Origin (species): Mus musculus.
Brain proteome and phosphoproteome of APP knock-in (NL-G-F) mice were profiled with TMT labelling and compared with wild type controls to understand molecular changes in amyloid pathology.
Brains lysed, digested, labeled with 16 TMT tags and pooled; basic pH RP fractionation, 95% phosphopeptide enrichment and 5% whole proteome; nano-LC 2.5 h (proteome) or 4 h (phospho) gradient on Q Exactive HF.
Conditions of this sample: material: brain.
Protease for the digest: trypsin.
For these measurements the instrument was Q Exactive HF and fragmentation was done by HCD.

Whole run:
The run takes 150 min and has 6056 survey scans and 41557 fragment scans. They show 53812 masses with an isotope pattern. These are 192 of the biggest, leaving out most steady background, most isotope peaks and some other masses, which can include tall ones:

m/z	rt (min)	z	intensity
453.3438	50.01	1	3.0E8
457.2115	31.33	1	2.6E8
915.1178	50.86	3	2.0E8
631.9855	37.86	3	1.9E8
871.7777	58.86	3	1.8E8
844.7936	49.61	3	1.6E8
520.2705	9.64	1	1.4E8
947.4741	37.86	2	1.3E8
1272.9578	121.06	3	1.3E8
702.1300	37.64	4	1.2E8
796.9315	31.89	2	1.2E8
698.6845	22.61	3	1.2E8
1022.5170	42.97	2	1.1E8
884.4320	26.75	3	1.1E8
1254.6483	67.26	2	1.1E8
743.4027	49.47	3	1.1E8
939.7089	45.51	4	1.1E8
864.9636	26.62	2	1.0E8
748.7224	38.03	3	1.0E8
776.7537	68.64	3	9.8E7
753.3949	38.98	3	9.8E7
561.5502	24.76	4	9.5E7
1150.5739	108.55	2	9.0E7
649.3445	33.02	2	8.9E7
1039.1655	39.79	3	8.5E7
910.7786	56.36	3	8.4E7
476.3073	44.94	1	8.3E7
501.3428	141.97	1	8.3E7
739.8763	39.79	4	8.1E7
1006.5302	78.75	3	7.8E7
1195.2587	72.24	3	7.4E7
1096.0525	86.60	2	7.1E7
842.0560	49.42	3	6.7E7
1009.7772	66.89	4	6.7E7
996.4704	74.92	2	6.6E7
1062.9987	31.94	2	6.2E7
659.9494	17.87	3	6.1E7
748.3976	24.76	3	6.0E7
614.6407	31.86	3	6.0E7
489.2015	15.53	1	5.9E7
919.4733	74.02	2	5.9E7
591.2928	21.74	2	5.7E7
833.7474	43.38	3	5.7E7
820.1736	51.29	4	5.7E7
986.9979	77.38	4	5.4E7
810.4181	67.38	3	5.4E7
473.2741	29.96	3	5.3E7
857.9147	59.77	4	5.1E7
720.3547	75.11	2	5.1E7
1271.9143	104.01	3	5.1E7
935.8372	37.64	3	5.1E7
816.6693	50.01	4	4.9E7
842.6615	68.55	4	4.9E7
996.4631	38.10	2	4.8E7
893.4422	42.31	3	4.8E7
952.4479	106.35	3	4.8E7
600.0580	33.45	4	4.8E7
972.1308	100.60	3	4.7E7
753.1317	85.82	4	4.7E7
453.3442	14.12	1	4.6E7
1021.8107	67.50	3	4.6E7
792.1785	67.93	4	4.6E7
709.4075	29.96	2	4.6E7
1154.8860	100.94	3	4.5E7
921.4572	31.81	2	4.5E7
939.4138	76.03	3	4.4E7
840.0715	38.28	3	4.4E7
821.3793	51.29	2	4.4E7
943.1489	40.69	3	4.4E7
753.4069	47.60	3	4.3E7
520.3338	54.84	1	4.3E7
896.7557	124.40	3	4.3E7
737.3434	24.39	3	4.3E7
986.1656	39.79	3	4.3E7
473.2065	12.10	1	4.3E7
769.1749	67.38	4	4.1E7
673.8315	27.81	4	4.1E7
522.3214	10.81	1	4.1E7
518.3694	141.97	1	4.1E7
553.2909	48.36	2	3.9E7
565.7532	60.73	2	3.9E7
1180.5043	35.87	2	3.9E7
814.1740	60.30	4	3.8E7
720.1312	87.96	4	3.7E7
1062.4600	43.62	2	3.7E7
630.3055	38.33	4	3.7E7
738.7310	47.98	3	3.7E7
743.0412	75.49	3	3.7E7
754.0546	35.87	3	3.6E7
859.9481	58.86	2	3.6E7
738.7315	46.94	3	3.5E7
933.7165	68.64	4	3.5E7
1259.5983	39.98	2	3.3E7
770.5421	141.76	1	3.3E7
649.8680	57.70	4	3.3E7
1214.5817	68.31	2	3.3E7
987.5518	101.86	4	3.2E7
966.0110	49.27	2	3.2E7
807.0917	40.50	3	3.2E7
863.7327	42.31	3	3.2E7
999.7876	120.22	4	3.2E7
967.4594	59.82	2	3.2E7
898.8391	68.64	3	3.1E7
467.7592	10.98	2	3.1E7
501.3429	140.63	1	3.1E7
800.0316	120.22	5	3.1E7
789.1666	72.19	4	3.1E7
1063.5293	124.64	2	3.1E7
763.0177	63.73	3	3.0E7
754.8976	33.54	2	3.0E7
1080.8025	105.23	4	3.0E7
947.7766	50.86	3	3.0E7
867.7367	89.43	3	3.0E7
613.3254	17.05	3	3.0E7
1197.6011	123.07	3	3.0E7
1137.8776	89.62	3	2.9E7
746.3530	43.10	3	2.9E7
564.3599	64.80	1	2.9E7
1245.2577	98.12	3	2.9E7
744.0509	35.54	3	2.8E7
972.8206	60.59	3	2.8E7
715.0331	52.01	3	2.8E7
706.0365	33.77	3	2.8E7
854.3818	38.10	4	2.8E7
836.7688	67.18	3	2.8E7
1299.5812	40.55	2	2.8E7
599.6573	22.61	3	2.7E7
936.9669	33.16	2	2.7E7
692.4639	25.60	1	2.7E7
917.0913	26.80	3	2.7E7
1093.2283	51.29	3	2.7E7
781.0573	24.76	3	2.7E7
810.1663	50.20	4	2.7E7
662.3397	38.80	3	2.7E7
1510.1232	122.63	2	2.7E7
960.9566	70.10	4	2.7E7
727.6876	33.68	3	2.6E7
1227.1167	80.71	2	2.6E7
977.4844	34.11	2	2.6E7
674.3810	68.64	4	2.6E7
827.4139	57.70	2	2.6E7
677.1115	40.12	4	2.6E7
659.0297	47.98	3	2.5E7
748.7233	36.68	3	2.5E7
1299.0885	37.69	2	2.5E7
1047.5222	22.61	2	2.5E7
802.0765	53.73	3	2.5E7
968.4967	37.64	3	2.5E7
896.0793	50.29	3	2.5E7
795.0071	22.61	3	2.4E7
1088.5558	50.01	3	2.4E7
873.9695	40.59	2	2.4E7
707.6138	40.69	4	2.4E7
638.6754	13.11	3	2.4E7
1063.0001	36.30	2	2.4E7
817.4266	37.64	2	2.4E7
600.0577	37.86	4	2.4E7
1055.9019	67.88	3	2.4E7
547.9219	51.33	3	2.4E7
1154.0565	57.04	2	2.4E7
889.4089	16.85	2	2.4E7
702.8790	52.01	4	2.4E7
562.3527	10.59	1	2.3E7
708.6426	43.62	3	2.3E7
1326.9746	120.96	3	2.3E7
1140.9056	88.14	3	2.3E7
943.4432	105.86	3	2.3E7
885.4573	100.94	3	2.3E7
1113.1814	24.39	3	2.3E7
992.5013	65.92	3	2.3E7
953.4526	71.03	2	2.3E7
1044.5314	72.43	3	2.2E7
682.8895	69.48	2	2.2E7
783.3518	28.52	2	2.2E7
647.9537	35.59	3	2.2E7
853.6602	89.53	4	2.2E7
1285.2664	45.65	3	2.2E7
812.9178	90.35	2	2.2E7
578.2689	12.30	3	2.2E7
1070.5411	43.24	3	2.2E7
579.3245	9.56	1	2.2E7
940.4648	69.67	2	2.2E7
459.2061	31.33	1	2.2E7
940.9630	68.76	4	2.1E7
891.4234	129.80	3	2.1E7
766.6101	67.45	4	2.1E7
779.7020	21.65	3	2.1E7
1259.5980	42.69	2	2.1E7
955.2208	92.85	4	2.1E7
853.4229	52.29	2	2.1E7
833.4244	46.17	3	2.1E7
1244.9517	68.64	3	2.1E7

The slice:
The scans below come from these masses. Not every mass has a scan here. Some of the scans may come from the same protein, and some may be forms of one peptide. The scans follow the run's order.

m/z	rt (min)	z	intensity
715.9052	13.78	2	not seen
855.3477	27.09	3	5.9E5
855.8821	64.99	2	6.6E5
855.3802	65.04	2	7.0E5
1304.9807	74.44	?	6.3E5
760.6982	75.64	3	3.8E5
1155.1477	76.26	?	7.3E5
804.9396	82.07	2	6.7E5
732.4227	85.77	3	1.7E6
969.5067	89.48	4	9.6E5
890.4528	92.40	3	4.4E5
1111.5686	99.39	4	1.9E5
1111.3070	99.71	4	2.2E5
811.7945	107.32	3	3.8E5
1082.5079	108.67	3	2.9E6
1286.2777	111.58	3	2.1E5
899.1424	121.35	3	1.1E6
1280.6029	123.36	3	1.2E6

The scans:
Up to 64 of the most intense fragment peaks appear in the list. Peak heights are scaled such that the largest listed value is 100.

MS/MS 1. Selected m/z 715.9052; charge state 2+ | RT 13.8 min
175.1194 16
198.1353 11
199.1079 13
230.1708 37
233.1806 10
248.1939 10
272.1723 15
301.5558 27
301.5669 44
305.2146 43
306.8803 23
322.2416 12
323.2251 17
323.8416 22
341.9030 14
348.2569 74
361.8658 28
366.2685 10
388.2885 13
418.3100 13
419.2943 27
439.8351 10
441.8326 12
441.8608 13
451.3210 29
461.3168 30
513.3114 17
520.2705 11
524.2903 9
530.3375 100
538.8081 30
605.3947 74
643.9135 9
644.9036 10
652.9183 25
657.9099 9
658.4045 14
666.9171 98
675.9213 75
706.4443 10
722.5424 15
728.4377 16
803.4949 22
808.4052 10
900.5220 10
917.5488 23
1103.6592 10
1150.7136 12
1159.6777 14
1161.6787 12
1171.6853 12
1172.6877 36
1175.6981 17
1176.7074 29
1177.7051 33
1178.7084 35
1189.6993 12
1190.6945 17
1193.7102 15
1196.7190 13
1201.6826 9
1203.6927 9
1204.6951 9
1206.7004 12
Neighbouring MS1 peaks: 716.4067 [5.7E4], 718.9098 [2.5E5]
Identified fragments: 451.3210 (y1); 605.3947 (y3); 706.4443 (y4); 803.4949 (y5); 461.3168 (b1); 530.3375 (b2-H3PO4); 728.4377 (b4-H3PO4); 808.4052 (b4-H2O); 666.9171 (p-H3PO4(2+)); 305.2146 (whole tag)
Interpretation: (+304.21)-RS(+79.97)PTPGK(+304.21) 99%
Source protein: Microtubule-associated protein 1A (Map1a, Q9QYR6)

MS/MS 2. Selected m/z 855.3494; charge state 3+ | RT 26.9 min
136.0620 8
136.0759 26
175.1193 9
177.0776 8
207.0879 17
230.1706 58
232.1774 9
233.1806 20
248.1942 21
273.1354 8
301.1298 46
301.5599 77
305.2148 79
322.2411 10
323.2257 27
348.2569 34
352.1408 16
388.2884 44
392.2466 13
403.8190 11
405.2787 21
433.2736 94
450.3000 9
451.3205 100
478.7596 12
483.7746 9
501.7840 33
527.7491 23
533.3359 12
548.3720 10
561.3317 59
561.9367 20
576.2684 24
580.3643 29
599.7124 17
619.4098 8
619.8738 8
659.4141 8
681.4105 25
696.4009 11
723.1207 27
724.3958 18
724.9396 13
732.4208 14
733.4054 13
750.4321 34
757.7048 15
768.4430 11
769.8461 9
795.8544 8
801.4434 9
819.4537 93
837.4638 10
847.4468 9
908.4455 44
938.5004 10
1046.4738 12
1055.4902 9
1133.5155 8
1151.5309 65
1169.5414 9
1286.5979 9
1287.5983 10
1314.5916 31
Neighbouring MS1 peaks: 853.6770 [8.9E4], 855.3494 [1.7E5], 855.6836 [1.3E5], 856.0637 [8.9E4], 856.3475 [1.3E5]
Identified fragments: 451.3205 (y1); 580.3643 (y2); 681.4105 (y3); 433.2736 (b1); 561.3317 (b2); 724.3958 (b3); 750.4321 (y4-H3PO4); 527.7491 (y6-H3PO4(2+)); 908.4455 (b5-H3PO4); 1151.5309 (b7-H3PO4); 1314.5916 (b8-H3PO4); 405.2787 (a1); 533.3359 (a2); 696.4009 (a3); 136.0759 (imm(Y)); 305.2148 (whole tag)
Interpretation: (+304.21)-QQYS(+79.97)DQDYHS(+79.97)S(+79.97)TEK(+304.21) 90%; else (+304.21)-QQYS(+79.97)DQDY(+79.97)HS(+79.97)STEK(+304.21) 5%
Too few site-determining ions to place the modification firmly.
Source protein: Tight junction protein 2 (Tjp2, Q9Z0U1)

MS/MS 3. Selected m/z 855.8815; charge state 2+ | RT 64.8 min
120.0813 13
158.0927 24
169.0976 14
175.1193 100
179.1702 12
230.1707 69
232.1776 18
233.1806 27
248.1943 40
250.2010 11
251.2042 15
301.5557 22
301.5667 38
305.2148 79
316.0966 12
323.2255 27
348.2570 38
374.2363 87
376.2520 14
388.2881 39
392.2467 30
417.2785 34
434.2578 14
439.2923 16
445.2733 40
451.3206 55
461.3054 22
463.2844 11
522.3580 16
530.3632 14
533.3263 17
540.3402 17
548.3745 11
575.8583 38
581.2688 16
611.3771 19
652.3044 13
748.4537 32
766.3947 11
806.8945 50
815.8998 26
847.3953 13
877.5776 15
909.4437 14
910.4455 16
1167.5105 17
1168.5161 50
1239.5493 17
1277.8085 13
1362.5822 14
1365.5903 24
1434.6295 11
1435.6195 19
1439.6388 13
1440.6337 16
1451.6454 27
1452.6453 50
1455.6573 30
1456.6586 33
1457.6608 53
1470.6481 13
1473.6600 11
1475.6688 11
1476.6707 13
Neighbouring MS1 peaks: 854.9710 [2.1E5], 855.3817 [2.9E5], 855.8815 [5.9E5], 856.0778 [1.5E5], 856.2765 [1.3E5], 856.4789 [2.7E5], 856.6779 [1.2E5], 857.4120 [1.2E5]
Identified fragments: 175.1193 (y1); 581.2688 (y5); 652.3044 (y6); 909.4437 (y9); 1167.5105 (y11); 158.0927 (y1-NH3); 445.2733 (b2-H3PO4); 847.3953 (b6-H3PO4); 120.0813 (imm(F)); 305.2148 (whole tag); 910.4455 (y9+i); 1168.5161 (y11+i)
Interpretation: [+304.2071]-S[+79.9663]APC[+58.0055]GSLAFSGDR as its M+1 isotope 85%; else [+304.2071]-SAPC[+58.0055]GS[+79.9663]LAFSGDR as its M+1 isotope 5%
Too few site-determining ions to place the modification firmly.
Source protein: Microtubule-associated protein 1A (Map1a, Q9QYR6)

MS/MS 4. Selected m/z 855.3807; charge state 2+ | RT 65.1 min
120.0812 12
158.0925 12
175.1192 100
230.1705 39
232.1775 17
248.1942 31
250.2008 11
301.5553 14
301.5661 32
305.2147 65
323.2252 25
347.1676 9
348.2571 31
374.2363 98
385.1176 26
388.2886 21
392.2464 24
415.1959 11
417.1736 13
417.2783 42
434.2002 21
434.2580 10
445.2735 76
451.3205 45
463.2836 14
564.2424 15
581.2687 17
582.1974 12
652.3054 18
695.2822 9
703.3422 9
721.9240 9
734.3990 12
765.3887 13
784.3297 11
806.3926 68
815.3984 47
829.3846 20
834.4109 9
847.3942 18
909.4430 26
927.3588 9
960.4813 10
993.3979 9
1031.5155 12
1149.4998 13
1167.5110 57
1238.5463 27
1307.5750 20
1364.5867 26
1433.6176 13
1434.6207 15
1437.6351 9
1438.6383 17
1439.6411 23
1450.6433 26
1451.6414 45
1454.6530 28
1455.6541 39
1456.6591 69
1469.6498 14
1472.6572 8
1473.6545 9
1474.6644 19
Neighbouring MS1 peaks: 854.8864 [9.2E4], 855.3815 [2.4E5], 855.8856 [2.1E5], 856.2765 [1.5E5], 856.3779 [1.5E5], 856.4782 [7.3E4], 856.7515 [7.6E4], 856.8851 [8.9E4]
Identified fragments: 175.1192 (y1); 347.1676 (y3); 434.2002 (y4); 581.2687 (y5); 652.3054 (y6); 765.3887 (y7); 909.4430 (y9); 1167.5110 (y11); 1238.5463 (y12); 158.0925 (y1-NH3); 417.1736 (y4-NH3); 564.2424 (y5-NH3); 834.4109 (y8-H2O); 1149.4998 (y11-H2O); 445.2735 (b2-H3PO4); 703.3422 (b4-H3PO4); 847.3942 (b6-H3PO4); 927.3588 (b6-H2O); 960.4813 (b7-H3PO4); 1031.5155 (b8-H3PO4); 806.3926 (p-H3PO4(2+)); 120.0812 (imm(F)); 305.2147 (whole tag)
Interpretation: [+304.2071]-S[+79.9663]APC[+58.0055]GSLAFSGDR 90%
Source protein: Microtubule-associated protein 1A (Map1a, Q9QYR6)

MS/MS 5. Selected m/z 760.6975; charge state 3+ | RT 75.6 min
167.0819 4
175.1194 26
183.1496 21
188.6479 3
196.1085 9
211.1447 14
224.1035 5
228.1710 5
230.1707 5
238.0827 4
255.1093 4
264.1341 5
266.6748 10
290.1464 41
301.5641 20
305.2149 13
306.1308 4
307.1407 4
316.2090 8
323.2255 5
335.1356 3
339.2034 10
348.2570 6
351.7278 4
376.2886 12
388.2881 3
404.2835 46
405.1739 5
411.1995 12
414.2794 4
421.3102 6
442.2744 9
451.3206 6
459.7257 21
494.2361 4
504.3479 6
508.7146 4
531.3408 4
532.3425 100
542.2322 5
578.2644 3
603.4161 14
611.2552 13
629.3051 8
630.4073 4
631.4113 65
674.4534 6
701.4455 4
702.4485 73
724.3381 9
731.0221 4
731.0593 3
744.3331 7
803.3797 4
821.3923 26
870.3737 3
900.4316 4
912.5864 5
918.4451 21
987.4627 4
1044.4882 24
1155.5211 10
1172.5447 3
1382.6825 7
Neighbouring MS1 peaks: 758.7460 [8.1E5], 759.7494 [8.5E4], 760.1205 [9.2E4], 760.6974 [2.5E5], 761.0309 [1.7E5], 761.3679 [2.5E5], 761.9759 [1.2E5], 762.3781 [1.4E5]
Identified fragments: 175.1194 (y1); 290.1464 (y2); 405.1739 (y3); 542.2322 (y4); 508.7146 (y8(2+)); 404.2835 (b1); 532.3425 (b2); 631.4113 (b3); 702.4485 (b4); 912.5864 (b6); 611.2552 (y5-H3PO4); 306.1308 (y5-H3PO4(2+)); 724.3381 (y6-H3PO4); 821.3923 (y7-H3PO4); 411.1995 (y7-H3PO4(2+)); 918.4451 (y8-H3PO4); 459.7257 (y8-H3PO4(2+)); 987.4627 (b15-NH3(2+)); 1044.4882 (b16-H2O(2+)); 376.2886 (a1); 504.3479 (a2); 603.4161 (a3); 674.4534 (a4); 183.1496 (int(PL-CO)); 211.1447 (int(PL)); 339.2034 (int(PLQ)); 305.2149 (whole tag)
Interpretation: (+304.21)-VQVAPLQGS(+79.97)PPLS(+79.97)HDDR 99%
Source protein: Tight junction protein 2 (Tjp2, Q9Z0U1)

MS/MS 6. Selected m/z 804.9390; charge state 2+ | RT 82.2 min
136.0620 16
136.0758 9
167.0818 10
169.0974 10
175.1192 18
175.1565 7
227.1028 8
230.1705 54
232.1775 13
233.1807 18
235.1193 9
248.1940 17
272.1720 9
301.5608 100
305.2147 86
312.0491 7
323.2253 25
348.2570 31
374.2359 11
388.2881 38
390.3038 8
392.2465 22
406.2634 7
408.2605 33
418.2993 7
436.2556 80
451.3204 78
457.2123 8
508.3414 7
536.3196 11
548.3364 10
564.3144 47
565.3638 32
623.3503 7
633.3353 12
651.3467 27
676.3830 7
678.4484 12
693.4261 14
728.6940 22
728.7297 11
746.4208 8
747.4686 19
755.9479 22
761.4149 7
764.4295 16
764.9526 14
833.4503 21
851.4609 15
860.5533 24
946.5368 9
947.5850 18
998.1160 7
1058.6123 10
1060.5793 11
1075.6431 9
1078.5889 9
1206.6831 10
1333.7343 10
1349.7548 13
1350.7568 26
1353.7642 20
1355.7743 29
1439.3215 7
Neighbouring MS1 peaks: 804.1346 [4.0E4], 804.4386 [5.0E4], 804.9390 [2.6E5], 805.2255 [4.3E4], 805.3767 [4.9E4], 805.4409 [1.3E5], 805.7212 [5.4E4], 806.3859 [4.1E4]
Identified fragments: 451.3204 (y1); 565.3638 (y2); 678.4484 (y3); 436.2556 (b1); 564.3144 (b2); 651.3467 (b3); 764.4295 (b4); 548.3364 (y2-NH3); 747.4686 (y4-H3PO4); 374.2359 (y4-H3PO4(2+)); 860.5533 (y5-H3PO4); 947.5850 (y6-H3PO4); 1075.6431 (y7-H3PO4); 633.3353 (b3-H2O); 746.4208 (b4-H2O); 833.4503 (b5-H3PO4); 946.5368 (b6-H3PO4); 1060.5793 (b7-H3PO4); 408.2605 (a1); 536.3196 (a2); 623.3503 (a3); 755.9479 (p-H3PO4(2+)); 305.2147 (whole tag)
Interpretation: (+304.21)-MQSLS(+79.97)LNK(+304.21) 99%
Source protein: 28 kDa heat- and acid-stable phosphoprotein (Pdap1, Q3UHX2)

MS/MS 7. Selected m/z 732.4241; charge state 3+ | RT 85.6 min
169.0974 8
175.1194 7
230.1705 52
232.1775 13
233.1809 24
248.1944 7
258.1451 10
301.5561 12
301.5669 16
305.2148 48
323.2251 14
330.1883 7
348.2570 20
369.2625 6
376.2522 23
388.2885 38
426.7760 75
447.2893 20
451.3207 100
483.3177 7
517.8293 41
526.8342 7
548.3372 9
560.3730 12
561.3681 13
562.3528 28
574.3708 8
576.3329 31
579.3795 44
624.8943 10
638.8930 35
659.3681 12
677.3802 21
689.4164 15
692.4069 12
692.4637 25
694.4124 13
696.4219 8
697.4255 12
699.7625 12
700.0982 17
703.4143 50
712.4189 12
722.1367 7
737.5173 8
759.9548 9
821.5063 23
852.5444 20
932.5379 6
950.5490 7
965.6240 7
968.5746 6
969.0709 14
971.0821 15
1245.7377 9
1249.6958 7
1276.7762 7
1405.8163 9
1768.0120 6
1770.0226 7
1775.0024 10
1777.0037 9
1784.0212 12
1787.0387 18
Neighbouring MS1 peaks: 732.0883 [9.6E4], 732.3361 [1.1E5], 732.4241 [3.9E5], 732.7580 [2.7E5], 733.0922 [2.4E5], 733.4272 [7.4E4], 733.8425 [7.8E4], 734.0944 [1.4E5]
Identified fragments: 451.3207 (y1); 579.3795 (y2); 692.4637 (y3); 821.5063 (y4); 950.5490 (y5); 737.5173 (b1); 369.2625 (b1(2+)); 852.5444 (b2); 426.7760 (b2(2+)); 965.6240 (b3); 483.3177 (b3(2+)); 561.3681 (y2-H2O); 562.3528 (y2-NH3); 932.5379 (y5-H2O); 1245.7377 (y8-H3PO4); 517.8293 (b4-H3PO4(2+)); 574.3708 (b5-H3PO4(2+)); 1276.7762 (b6-H3PO4); 638.8930 (b6-H3PO4(2+)); 1405.8163 (b7-H3PO4); 703.4143 (b7-H3PO4(2+)); 759.9548 (b8-H3PO4(2+)); 699.7625 (p-H3PO4(3+)); 305.2148 (whole tag); 700.0982 (p-H3PO4(3+)+i)
Interpretation: (+304.21)-K(+304.21)DLS(+79.97)LEEIQK(+304.21) 99%
Source protein: Stathmin (Stmn1, P54227) (or a close relative)

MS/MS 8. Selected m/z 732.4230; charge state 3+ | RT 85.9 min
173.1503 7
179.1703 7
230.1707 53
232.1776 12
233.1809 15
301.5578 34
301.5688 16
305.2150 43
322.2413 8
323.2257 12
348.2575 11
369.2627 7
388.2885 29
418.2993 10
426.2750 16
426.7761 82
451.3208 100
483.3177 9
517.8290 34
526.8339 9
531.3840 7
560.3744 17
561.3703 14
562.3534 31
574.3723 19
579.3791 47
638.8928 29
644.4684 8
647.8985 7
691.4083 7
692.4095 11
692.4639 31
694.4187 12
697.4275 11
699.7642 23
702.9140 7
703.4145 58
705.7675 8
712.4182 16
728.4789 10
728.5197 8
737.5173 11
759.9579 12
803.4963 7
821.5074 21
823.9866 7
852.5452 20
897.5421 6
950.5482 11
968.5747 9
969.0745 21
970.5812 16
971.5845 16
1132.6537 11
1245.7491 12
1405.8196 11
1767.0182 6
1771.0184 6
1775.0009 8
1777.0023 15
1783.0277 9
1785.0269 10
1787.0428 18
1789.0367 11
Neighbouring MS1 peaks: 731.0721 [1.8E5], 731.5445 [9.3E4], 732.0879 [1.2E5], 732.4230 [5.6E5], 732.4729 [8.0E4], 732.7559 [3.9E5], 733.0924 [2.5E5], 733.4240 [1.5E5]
The same precursor as scan 7 and at about the same time. Recurring here: that scan's b2, b2(2+), b3(2+), y1, y2, y3, y4 and y5.
Identified fragments: 451.3208 (y1); 579.3791 (y2); 692.4639 (y3); 821.5074 (y4); 950.5482 (y5); 737.5173 (b1); 369.2627 (b1(2+)); 852.5452 (b2); 426.7761 (b2(2+)); 483.3177 (b3(2+)); 561.3703 (y2-H2O); 562.3534 (y2-NH3); 803.4963 (y4-H2O); 1132.6537 (y7-H3PO4); 1245.7491 (y8-H3PO4); 517.8290 (b4-H3PO4(2+)); 574.3723 (b5-H3PO4(2+)); 638.8928 (b6-H3PO4(2+)); 1405.8196 (b7-H3PO4); 703.4145 (b7-H3PO4(2+)); 759.9579 (b8-H3PO4(2+)); 823.9866 (b9-H3PO4(2+)); 699.7642 (p-H3PO4(3+)); 305.2150 (whole tag)
Interpretation: (+304.21)-K(+304.21)DLS(+79.97)LEEIQK(+304.21) 99%
Source protein: Stathmin (Stmn1, P54227) (or a close relative)

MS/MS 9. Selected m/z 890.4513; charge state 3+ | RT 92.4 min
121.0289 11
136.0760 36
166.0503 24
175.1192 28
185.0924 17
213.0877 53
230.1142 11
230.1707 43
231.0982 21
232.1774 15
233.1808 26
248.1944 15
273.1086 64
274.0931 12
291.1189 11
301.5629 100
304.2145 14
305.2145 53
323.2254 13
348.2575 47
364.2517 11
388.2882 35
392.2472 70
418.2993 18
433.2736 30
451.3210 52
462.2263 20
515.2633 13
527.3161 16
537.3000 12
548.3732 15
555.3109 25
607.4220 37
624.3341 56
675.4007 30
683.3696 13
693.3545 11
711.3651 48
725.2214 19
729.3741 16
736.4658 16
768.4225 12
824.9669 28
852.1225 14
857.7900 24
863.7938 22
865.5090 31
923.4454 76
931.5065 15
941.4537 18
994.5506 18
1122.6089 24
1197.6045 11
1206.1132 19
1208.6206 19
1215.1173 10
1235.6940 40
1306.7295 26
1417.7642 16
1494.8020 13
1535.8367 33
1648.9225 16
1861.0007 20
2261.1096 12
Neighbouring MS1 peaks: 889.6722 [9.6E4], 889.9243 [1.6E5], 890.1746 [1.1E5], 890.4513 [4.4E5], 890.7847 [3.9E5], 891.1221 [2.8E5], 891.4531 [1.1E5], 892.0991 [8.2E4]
Identified fragments: 175.1192 (y1); 607.4220 (y2); 304.2145 (y2(2+)); 736.4658 (y3); 865.5090 (y4); 994.5506 (y5); 1122.6089 (y6); 1235.6940 (y7); 1306.7295 (y8); 1535.8367 (y10); 768.4225 (y10(2+)); 1648.9225 (y11); 824.9669 (y11(2+)); 1861.0007 (y13); 392.2472 (b1); 555.3109 (b2); 1417.7642 (y9-NH3); 537.3000 (b2-H2O); 624.3341 (b3-H2O); 711.3651 (b4-H3PO4); 923.4454 (b6-H3PO4); 364.2517 (a1); 527.3161 (a2); 857.7900 (p-H3PO4(3+)); 185.0924 (int(PD-CO)); 213.0877 (int(PD)); 230.1142 (int(TQ)); 136.0760 (imm(Y)); 305.2145 (whole tag)
Interpretation: (+304.21)-SYSS(+79.97)PDITQALQEEEK(+304.21)R 60%; else (+304.21)-SYS(+79.97)SPDITQALQEEEK(+304.21)R 35%
Too few site-determining ions to place the modification firmly.
Source protein: Ubiquitin carboxyl-terminal hydrolase 8 (Usp8, Q80U87)

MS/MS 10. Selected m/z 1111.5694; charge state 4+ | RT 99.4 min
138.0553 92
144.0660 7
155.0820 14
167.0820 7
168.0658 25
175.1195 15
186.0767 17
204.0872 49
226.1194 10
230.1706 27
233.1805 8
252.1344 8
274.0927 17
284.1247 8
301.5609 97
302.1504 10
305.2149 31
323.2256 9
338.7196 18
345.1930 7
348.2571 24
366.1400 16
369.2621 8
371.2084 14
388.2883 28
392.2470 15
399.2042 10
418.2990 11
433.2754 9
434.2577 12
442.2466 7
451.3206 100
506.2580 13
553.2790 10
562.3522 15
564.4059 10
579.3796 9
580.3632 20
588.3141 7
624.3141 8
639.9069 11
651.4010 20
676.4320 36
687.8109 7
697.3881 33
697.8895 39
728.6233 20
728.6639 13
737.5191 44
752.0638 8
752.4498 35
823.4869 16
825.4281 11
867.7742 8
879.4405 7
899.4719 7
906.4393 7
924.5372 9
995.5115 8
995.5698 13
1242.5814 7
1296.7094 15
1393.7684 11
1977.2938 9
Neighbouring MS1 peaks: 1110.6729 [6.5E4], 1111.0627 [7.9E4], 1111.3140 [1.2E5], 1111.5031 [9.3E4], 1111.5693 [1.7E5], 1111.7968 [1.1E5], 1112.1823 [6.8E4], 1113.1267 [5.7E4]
Identified fragments: 451.3206 (y1); 580.3632 (y2); 651.4010 (y3); 752.4498 (y4); 823.4869 (y5); 924.5372 (y6); 995.5698 (y7); 1296.7094 (y10); 1393.7684 (y11); 697.3881 (y11(2+)); 737.5191 (b1); 369.2621 (b1(2+)); 639.9069 (b6(2+)); 562.3522 (y2-H2O); 252.1344 (int(PPG)); 284.1247 (int(PGE)); 302.1504 (int(PGF)); 399.2042 (int(PPGF)); 305.2149 (whole tag); 697.8895 (y11(2+)+i)
Interpretation: (+304.21)-K(+304.21)PSPFLS(+79.97)HSGDHEANGPGETSLNPPGFATATAEK(+304.21) as its M+2 isotope 35%; else (+304.21)-K(+304.21)PSPFLSHS(+79.97)GDHEANGPGETSLNPPGFATATAEK(+304.21) as its M+2 isotope 20%; else (+304.21)-K(+304.21)PS(+79.97)PFLSHSGDHEANGPGETSLNPPGFATATAEK(+304.21) as its M+2 isotope 10%; else (+304.21)-K(+304.21)PSPFLS(+79.97)HSGDHEAN(+0.98)GPGETSLNPPGFATATAEK(+304.21) as its M+1 isotope 5%
Source protein: Microtubule-associated protein 1A (Map1a, Q9QYR6), if the peptide is right

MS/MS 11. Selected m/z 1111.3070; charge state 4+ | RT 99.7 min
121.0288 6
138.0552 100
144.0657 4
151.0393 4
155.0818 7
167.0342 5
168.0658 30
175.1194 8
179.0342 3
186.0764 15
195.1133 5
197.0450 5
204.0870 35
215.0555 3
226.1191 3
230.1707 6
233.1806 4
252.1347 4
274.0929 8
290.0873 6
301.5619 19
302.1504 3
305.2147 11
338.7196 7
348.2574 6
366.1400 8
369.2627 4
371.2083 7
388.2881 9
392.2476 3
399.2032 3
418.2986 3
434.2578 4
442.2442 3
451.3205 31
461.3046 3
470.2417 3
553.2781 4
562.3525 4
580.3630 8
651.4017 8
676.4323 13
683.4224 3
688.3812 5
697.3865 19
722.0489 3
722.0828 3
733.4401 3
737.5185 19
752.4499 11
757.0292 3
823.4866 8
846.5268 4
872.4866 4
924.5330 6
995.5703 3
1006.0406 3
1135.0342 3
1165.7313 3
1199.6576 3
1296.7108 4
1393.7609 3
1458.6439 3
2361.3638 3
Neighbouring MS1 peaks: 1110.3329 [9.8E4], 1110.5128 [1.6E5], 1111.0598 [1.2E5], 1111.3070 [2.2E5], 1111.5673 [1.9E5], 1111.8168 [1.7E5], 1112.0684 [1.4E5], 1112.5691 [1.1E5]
Identified fragments: 451.3205 (y1); 580.3630 (y2); 651.4017 (y3); 752.4499 (y4); 823.4866 (y5); 924.5330 (y6); 995.5703 (y7); 1199.6576 (y9); 1296.7108 (y10); 1393.7609 (y11); 697.3865 (y11(2+)); 737.5185 (b1); 369.2627 (b1(2+)); 461.3046 (b3(2+)); 1165.7313 (b5); 683.4224 (b7(2+)); 562.3525 (y2-H2O); 688.3812 (y11-H2O(2+)); 872.4866 (b11-H2O(2+)); 1006.0406 (b13-NH3(2+)); 252.1347 (int(PPG)); 302.1504 (int(PGF)); 399.2032 (int(PPGF)); 470.2417 (int(PPGFA)); 305.2147 (whole tag)
Interpretation: (+304.21)-K(+304.21)PSPFLSHSGDHEAN(+0.98)GPGET(+79.97)SLNPPGFATATAEK(+304.21) 40%; else (+304.21)-K(+304.21)PSPFLSHS(+79.97)GDHEANGPGETSLNPPGFATATAEK(+304.21) as its M+1 isotope 30%; else (+304.21)-K(+304.21)PSPFLSHSGDHEANGPGET(+79.97)SLN(+0.98)PPGFATATAEK(+304.21) 10%; else (+304.21)-K(+304.21)PSPFLS(+79.97)HSGDHEANGPGETSLNPPGFATATAEK(+304.21) as its M+1 isotope 5%
Source protein: Microtubule-associated protein 1A (Map1a, Q9QYR6)

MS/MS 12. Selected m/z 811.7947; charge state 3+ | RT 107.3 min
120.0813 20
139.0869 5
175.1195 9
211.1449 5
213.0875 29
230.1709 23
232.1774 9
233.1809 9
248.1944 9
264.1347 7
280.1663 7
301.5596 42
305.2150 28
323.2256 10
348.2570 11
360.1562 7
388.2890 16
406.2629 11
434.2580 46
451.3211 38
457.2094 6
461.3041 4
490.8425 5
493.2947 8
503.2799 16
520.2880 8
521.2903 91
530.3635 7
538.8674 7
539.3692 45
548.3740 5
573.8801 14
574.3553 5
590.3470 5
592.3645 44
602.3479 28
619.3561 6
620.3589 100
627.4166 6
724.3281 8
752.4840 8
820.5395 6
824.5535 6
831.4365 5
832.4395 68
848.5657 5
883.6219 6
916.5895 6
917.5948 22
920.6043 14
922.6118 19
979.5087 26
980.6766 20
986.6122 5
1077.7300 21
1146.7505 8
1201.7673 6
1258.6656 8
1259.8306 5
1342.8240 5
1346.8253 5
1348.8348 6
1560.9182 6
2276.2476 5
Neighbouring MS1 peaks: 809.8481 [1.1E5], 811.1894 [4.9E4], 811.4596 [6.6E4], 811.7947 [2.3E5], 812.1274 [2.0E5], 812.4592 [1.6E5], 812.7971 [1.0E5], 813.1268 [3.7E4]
Identified fragments: 451.3211 (y1); 883.6219 (y2); 980.6766 (y3); 490.8425 (y3(2+)); 1077.7300 (y4); 539.3692 (y4(2+)); 434.2580 (b1); 521.2903 (b2); 620.3589 (b3); 832.4395 (b5); 979.5087 (b6); 1146.7505 (y5-H3PO4); 573.8801 (y5-H3PO4(2+)); 1259.8306 (y6-H3PO4); 752.4840 (y8-H3PO4(2+)); 503.2799 (b2-H2O); 602.3479 (b3-H2O); 1258.6656 (b9-H3PO4); 406.2629 (a1); 493.2947 (a2); 592.3645 (a3); 211.1449 (int(PL)); 213.0875 (int(PD)); 360.1562 (int(PDF)); 457.2094 (int(PDFP)); 530.3635 (int(PK(+304.21))); 627.4166 (int(PPK(+304.21))); 120.0813 (imm(F)); 305.2150 (whole tag)
Interpretation: (+304.21)-ESVPDFPLS(+79.97)PPK(+304.21)K(+304.21) 99%
Source protein: Stathmin (Stmn1, P54227)

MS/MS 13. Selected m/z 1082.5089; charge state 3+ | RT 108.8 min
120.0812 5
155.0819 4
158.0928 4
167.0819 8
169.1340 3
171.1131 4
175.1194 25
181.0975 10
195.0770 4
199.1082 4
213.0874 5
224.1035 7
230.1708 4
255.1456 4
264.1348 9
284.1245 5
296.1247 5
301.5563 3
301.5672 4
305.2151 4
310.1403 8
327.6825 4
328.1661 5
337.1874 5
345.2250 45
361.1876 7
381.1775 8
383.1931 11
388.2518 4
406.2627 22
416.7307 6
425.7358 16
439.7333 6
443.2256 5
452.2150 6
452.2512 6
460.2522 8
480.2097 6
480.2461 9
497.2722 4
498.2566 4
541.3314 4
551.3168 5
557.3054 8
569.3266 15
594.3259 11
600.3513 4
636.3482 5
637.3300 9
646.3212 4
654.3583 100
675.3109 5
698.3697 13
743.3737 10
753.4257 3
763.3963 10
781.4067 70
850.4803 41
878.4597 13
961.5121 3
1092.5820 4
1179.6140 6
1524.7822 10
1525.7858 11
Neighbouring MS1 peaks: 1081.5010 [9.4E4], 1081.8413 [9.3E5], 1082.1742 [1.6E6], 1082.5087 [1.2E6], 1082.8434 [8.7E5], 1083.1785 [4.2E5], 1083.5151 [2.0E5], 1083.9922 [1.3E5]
Identified fragments: -
Interpretation: none found

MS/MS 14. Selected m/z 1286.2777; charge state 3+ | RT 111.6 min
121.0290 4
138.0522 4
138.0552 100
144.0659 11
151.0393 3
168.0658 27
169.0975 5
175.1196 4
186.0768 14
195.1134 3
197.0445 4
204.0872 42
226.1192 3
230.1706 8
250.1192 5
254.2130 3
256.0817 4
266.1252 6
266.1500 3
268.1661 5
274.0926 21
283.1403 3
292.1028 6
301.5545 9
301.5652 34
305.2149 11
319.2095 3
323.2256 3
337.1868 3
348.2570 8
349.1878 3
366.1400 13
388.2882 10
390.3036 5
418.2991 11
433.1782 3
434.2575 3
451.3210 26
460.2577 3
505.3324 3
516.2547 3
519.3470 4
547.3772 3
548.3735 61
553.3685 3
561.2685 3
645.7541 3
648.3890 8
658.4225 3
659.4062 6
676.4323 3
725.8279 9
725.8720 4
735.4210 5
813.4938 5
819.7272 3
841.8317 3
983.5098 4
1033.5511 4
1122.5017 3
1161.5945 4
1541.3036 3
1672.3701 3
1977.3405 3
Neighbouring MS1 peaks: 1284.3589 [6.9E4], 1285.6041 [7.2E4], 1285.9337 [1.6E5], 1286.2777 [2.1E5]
Identified fragments: 451.3210 (y1); 548.3735 (y2); 676.4323 (y3); 813.4938 (y4); 418.2991 (b1); 519.3470 (b2); 648.3890 (b3); 735.4210 (b4); 983.5098 (b6); 658.4225 (y3-H2O); 659.4062 (y3-NH3); 1033.5511 (b7-CH4SO); 390.3036 (a1); 268.1661 (int(PVA)); 305.2149 (whole tag)
Interpretation: (+304.21)-LTESM(+15.99)TNVLEGDS(+79.97)MDQDVES(+79.97)PVAIHQPK(+304.21) as its M+2 isotope 65%; else (+304.21)-LTESM(+15.99)T(+79.97)NVLEGDSMDQDVES(+79.97)PVAIHQPK(+304.21) as its M+2 isotope 15%; else (+304.21)-LTESM(+15.99)T(+79.97)NVLEGDS(+79.97)MDQDVESPVAIHQPK(+304.21) as its M+2 isotope 5%
Too few site-determining ions to place the modification firmly.
Source protein: G protein-activated inward rectifier potassium channel 2 (Kcnj6, P48542), if the peptide is right

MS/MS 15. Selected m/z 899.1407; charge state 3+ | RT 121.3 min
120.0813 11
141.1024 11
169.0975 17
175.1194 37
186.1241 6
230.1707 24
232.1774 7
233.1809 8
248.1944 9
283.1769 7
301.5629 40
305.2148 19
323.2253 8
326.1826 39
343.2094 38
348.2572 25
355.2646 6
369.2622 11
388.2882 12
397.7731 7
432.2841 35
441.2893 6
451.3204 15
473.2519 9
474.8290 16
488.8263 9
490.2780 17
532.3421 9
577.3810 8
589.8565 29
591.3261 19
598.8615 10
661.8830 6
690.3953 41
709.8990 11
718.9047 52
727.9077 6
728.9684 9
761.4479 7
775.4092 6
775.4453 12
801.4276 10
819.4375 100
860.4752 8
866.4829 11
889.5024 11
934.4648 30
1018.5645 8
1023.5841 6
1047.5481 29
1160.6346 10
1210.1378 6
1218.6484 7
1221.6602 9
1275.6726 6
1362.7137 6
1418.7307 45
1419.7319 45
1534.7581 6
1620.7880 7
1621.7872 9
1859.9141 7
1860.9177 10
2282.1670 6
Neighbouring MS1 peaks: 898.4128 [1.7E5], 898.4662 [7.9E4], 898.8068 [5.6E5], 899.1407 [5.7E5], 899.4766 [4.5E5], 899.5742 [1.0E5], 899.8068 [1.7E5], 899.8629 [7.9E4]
Identified fragments: 175.1194 (y1); 343.2094 (y3); 490.2780 (y4); 591.3261 (y5); 690.3953 (y6); 819.4375 (y7); 934.4648 (y8); 1047.5481 (y9); 1160.6346 (y10); 1418.7307 (y13); 1620.7880 (y15); 369.2622 (b1(2+)); 397.7731 (b2(2+)); 326.1826 (y3-NH3); 473.2519 (y4-NH3); 801.4276 (y7-H2O); 1859.9141 (y18-H3PO4); 432.2841 (b3-H3PO4(2+)); 488.8263 (b4-H3PO4(2+)); 532.3421 (b5-H3PO4(2+)); 589.8565 (b6-H3PO4(2+)); 661.8830 (b8-H3PO4(2+)); 718.9047 (b9-H3PO4(2+)); 775.4453 (b10-H3PO4(2+)); 889.5024 (b12-H3PO4(2+)); 141.1024 (int(PA-CO)); 169.0975 (int(PA)); 120.0813 (imm(F)); 305.2148 (whole tag); 1419.7319 (y13+i); 1621.7872 (y15+i); 1860.9177 (y18-H3PO4+i)
Interpretation: (+304.21)-K(+304.21)GS(+79.97)ISDGSNILDEVTFPAR as its M+1 isotope 98%
Source protein: Membrane protein MLC1 (Mlc1, Q8VHK5)

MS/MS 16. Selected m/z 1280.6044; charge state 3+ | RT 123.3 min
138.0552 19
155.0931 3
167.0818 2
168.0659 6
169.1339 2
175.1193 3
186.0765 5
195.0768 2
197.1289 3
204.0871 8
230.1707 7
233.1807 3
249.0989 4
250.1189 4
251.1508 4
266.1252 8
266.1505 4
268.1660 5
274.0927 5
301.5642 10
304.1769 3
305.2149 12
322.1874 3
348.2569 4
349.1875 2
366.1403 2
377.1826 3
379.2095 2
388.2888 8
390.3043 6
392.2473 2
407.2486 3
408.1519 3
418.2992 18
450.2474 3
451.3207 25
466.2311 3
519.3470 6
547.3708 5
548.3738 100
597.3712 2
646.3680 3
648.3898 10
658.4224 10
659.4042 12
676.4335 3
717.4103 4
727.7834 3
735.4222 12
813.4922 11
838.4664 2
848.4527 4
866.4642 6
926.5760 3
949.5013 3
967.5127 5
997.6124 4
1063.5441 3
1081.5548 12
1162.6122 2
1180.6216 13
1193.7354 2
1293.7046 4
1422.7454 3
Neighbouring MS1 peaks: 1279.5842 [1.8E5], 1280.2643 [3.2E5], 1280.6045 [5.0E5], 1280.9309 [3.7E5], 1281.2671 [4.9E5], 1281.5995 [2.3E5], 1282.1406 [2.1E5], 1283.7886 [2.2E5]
Identified fragments: 451.3207 (y1); 548.3738 (y2); 676.4335 (y3); 813.4922 (y4); 407.2486 (y4(2+)); 926.5760 (y5); 997.6124 (y6); 1193.7354 (y8); 597.3712 (y8(2+)); 418.2992 (b1); 519.3470 (b2); 648.3898 (b3); 735.4222 (b4); 866.4642 (b5); 967.5127 (b6); 1081.5548 (b7); 1180.6216 (b8); 1293.7046 (b9); 1422.7454 (b10); 658.4224 (y3-H2O); 659.4042 (y3-NH3); 717.4103 (b4-H2O); 848.4527 (b5-H2O); 949.5013 (b6-H2O); 1063.5441 (b7-H2O); 1162.6122 (b8-H2O); 390.3043 (a1); 838.4664 (a5); 169.1339 (int(PV-CO)); 197.1289 (int(PV)); 251.1508 (int(IH)); 266.1252 (int(HQ)); 268.1660 (int(PVA)); 322.1874 (int(AIH)); 379.2095 (int(IHQ)); 450.2474 (int(AIHQ)); 646.3680 (int(PVAIHQ)); 305.2149 (whole tag)
Interpretation: (+304.21)-LTESMTNVLEGDS(+79.97)MDQDVES(+79.97)PVAIHQPK(+304.21) as its M+1 isotope 98%
Source protein: G protein-activated inward rectifier potassium channel 2 (Kcnj6, P48542)

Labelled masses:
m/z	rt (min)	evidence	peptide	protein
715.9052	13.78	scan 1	(+304.21)-RS(+79.97)PTPGK(+304.21)	Map1a
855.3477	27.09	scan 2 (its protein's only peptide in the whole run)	(+304.21)-QQYS(+79.97)DQDYHS(+79.97)S(+79.97)TEK(+304.21) (site uncertain)	Tjp2 (rests on one peptide)
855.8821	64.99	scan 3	[+304.2071]-S[+79.9663]APC[+58.0055]GSLAFSGDR as its M+1 isotope (site uncertain)	Map1a
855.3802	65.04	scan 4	[+304.2071]-S[+79.9663]APC[+58.0055]GSLAFSGDR	Map1a
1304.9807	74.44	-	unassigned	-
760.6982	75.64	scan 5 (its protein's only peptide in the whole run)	(+304.21)-VQVAPLQGS(+79.97)PPLS(+79.97)HDDR	Tjp2 (rests on one peptide)
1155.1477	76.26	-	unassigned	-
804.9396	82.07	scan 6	(+304.21)-MQSLS(+79.97)LNK(+304.21)	Pdap1
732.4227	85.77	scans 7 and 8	(+304.21)-K(+304.21)DLS(+79.97)LEEIQK(+304.21)	Stmn1 (or a close relative)
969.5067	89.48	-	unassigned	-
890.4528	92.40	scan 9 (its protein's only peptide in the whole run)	(+304.21)-SYSS(+79.97)PDITQALQEEEK(+304.21)R (site uncertain)	Usp8 (rests on one peptide)
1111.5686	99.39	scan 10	(+304.21)-K(+304.21)PSPFLS(+79.97)HSGDHEANGPGETSLNPPGFATATAEK(+304.21) as its M+2 isotope (only a guess)	Map1a, if the peptide is right
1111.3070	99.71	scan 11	(+304.21)-K(+304.21)PSPFLSHSGDHEAN(+0.98)GPGET(+79.97)SLNPPGFATATAEK(+304.21) (modification uncertain)	Map1a
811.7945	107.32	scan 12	(+304.21)-ESVPDFPLS(+79.97)PPK(+304.21)K(+304.21)	Stmn1
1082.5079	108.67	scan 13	unassigned	-
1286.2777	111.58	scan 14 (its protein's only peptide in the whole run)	(+304.21)-LTESM(+15.99)TNVLEGDS(+79.97)MDQDVES(+79.97)PVAIHQPK(+304.21) as its M+2 isotope (uncertain)	Kcnj6, if the peptide is right (rests on one peptide)
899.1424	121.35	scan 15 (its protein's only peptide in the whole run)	(+304.21)-K(+304.21)GS(+79.97)ISDGSNILDEVTFPAR as its M+1 isotope	Mlc1 (rests on one peptide)
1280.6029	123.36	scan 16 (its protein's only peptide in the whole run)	(+304.21)-LTESMTNVLEGDS(+79.97)MDQDVES(+79.97)PVAIHQPK(+304.21) as its M+1 isotope	Kcnj6 (rests on one peptide)

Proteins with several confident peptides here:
- Scans 1, 3, 4 and 11: 3 peptides of Microtubule-associated protein 1A (Map1a, Q9QYR6). These scans cover residues 2162-2174, 2324-2357 and 2602-2608 of its 2776 residues. Scan 10 may belong here too.
- Scans 2 and 5: 2 peptides of Tight junction protein 2 (Tjp2, Q9Z0U1). These scans cover residues 99-115 and 401-414 of its 1167 residues.
- Scans 7, 8 and 12: 2 peptides of Stathmin (Stmn1, P54227). These scans cover residues 30-52 of its 149 residues. 1 of the peptides could also come from a close relative.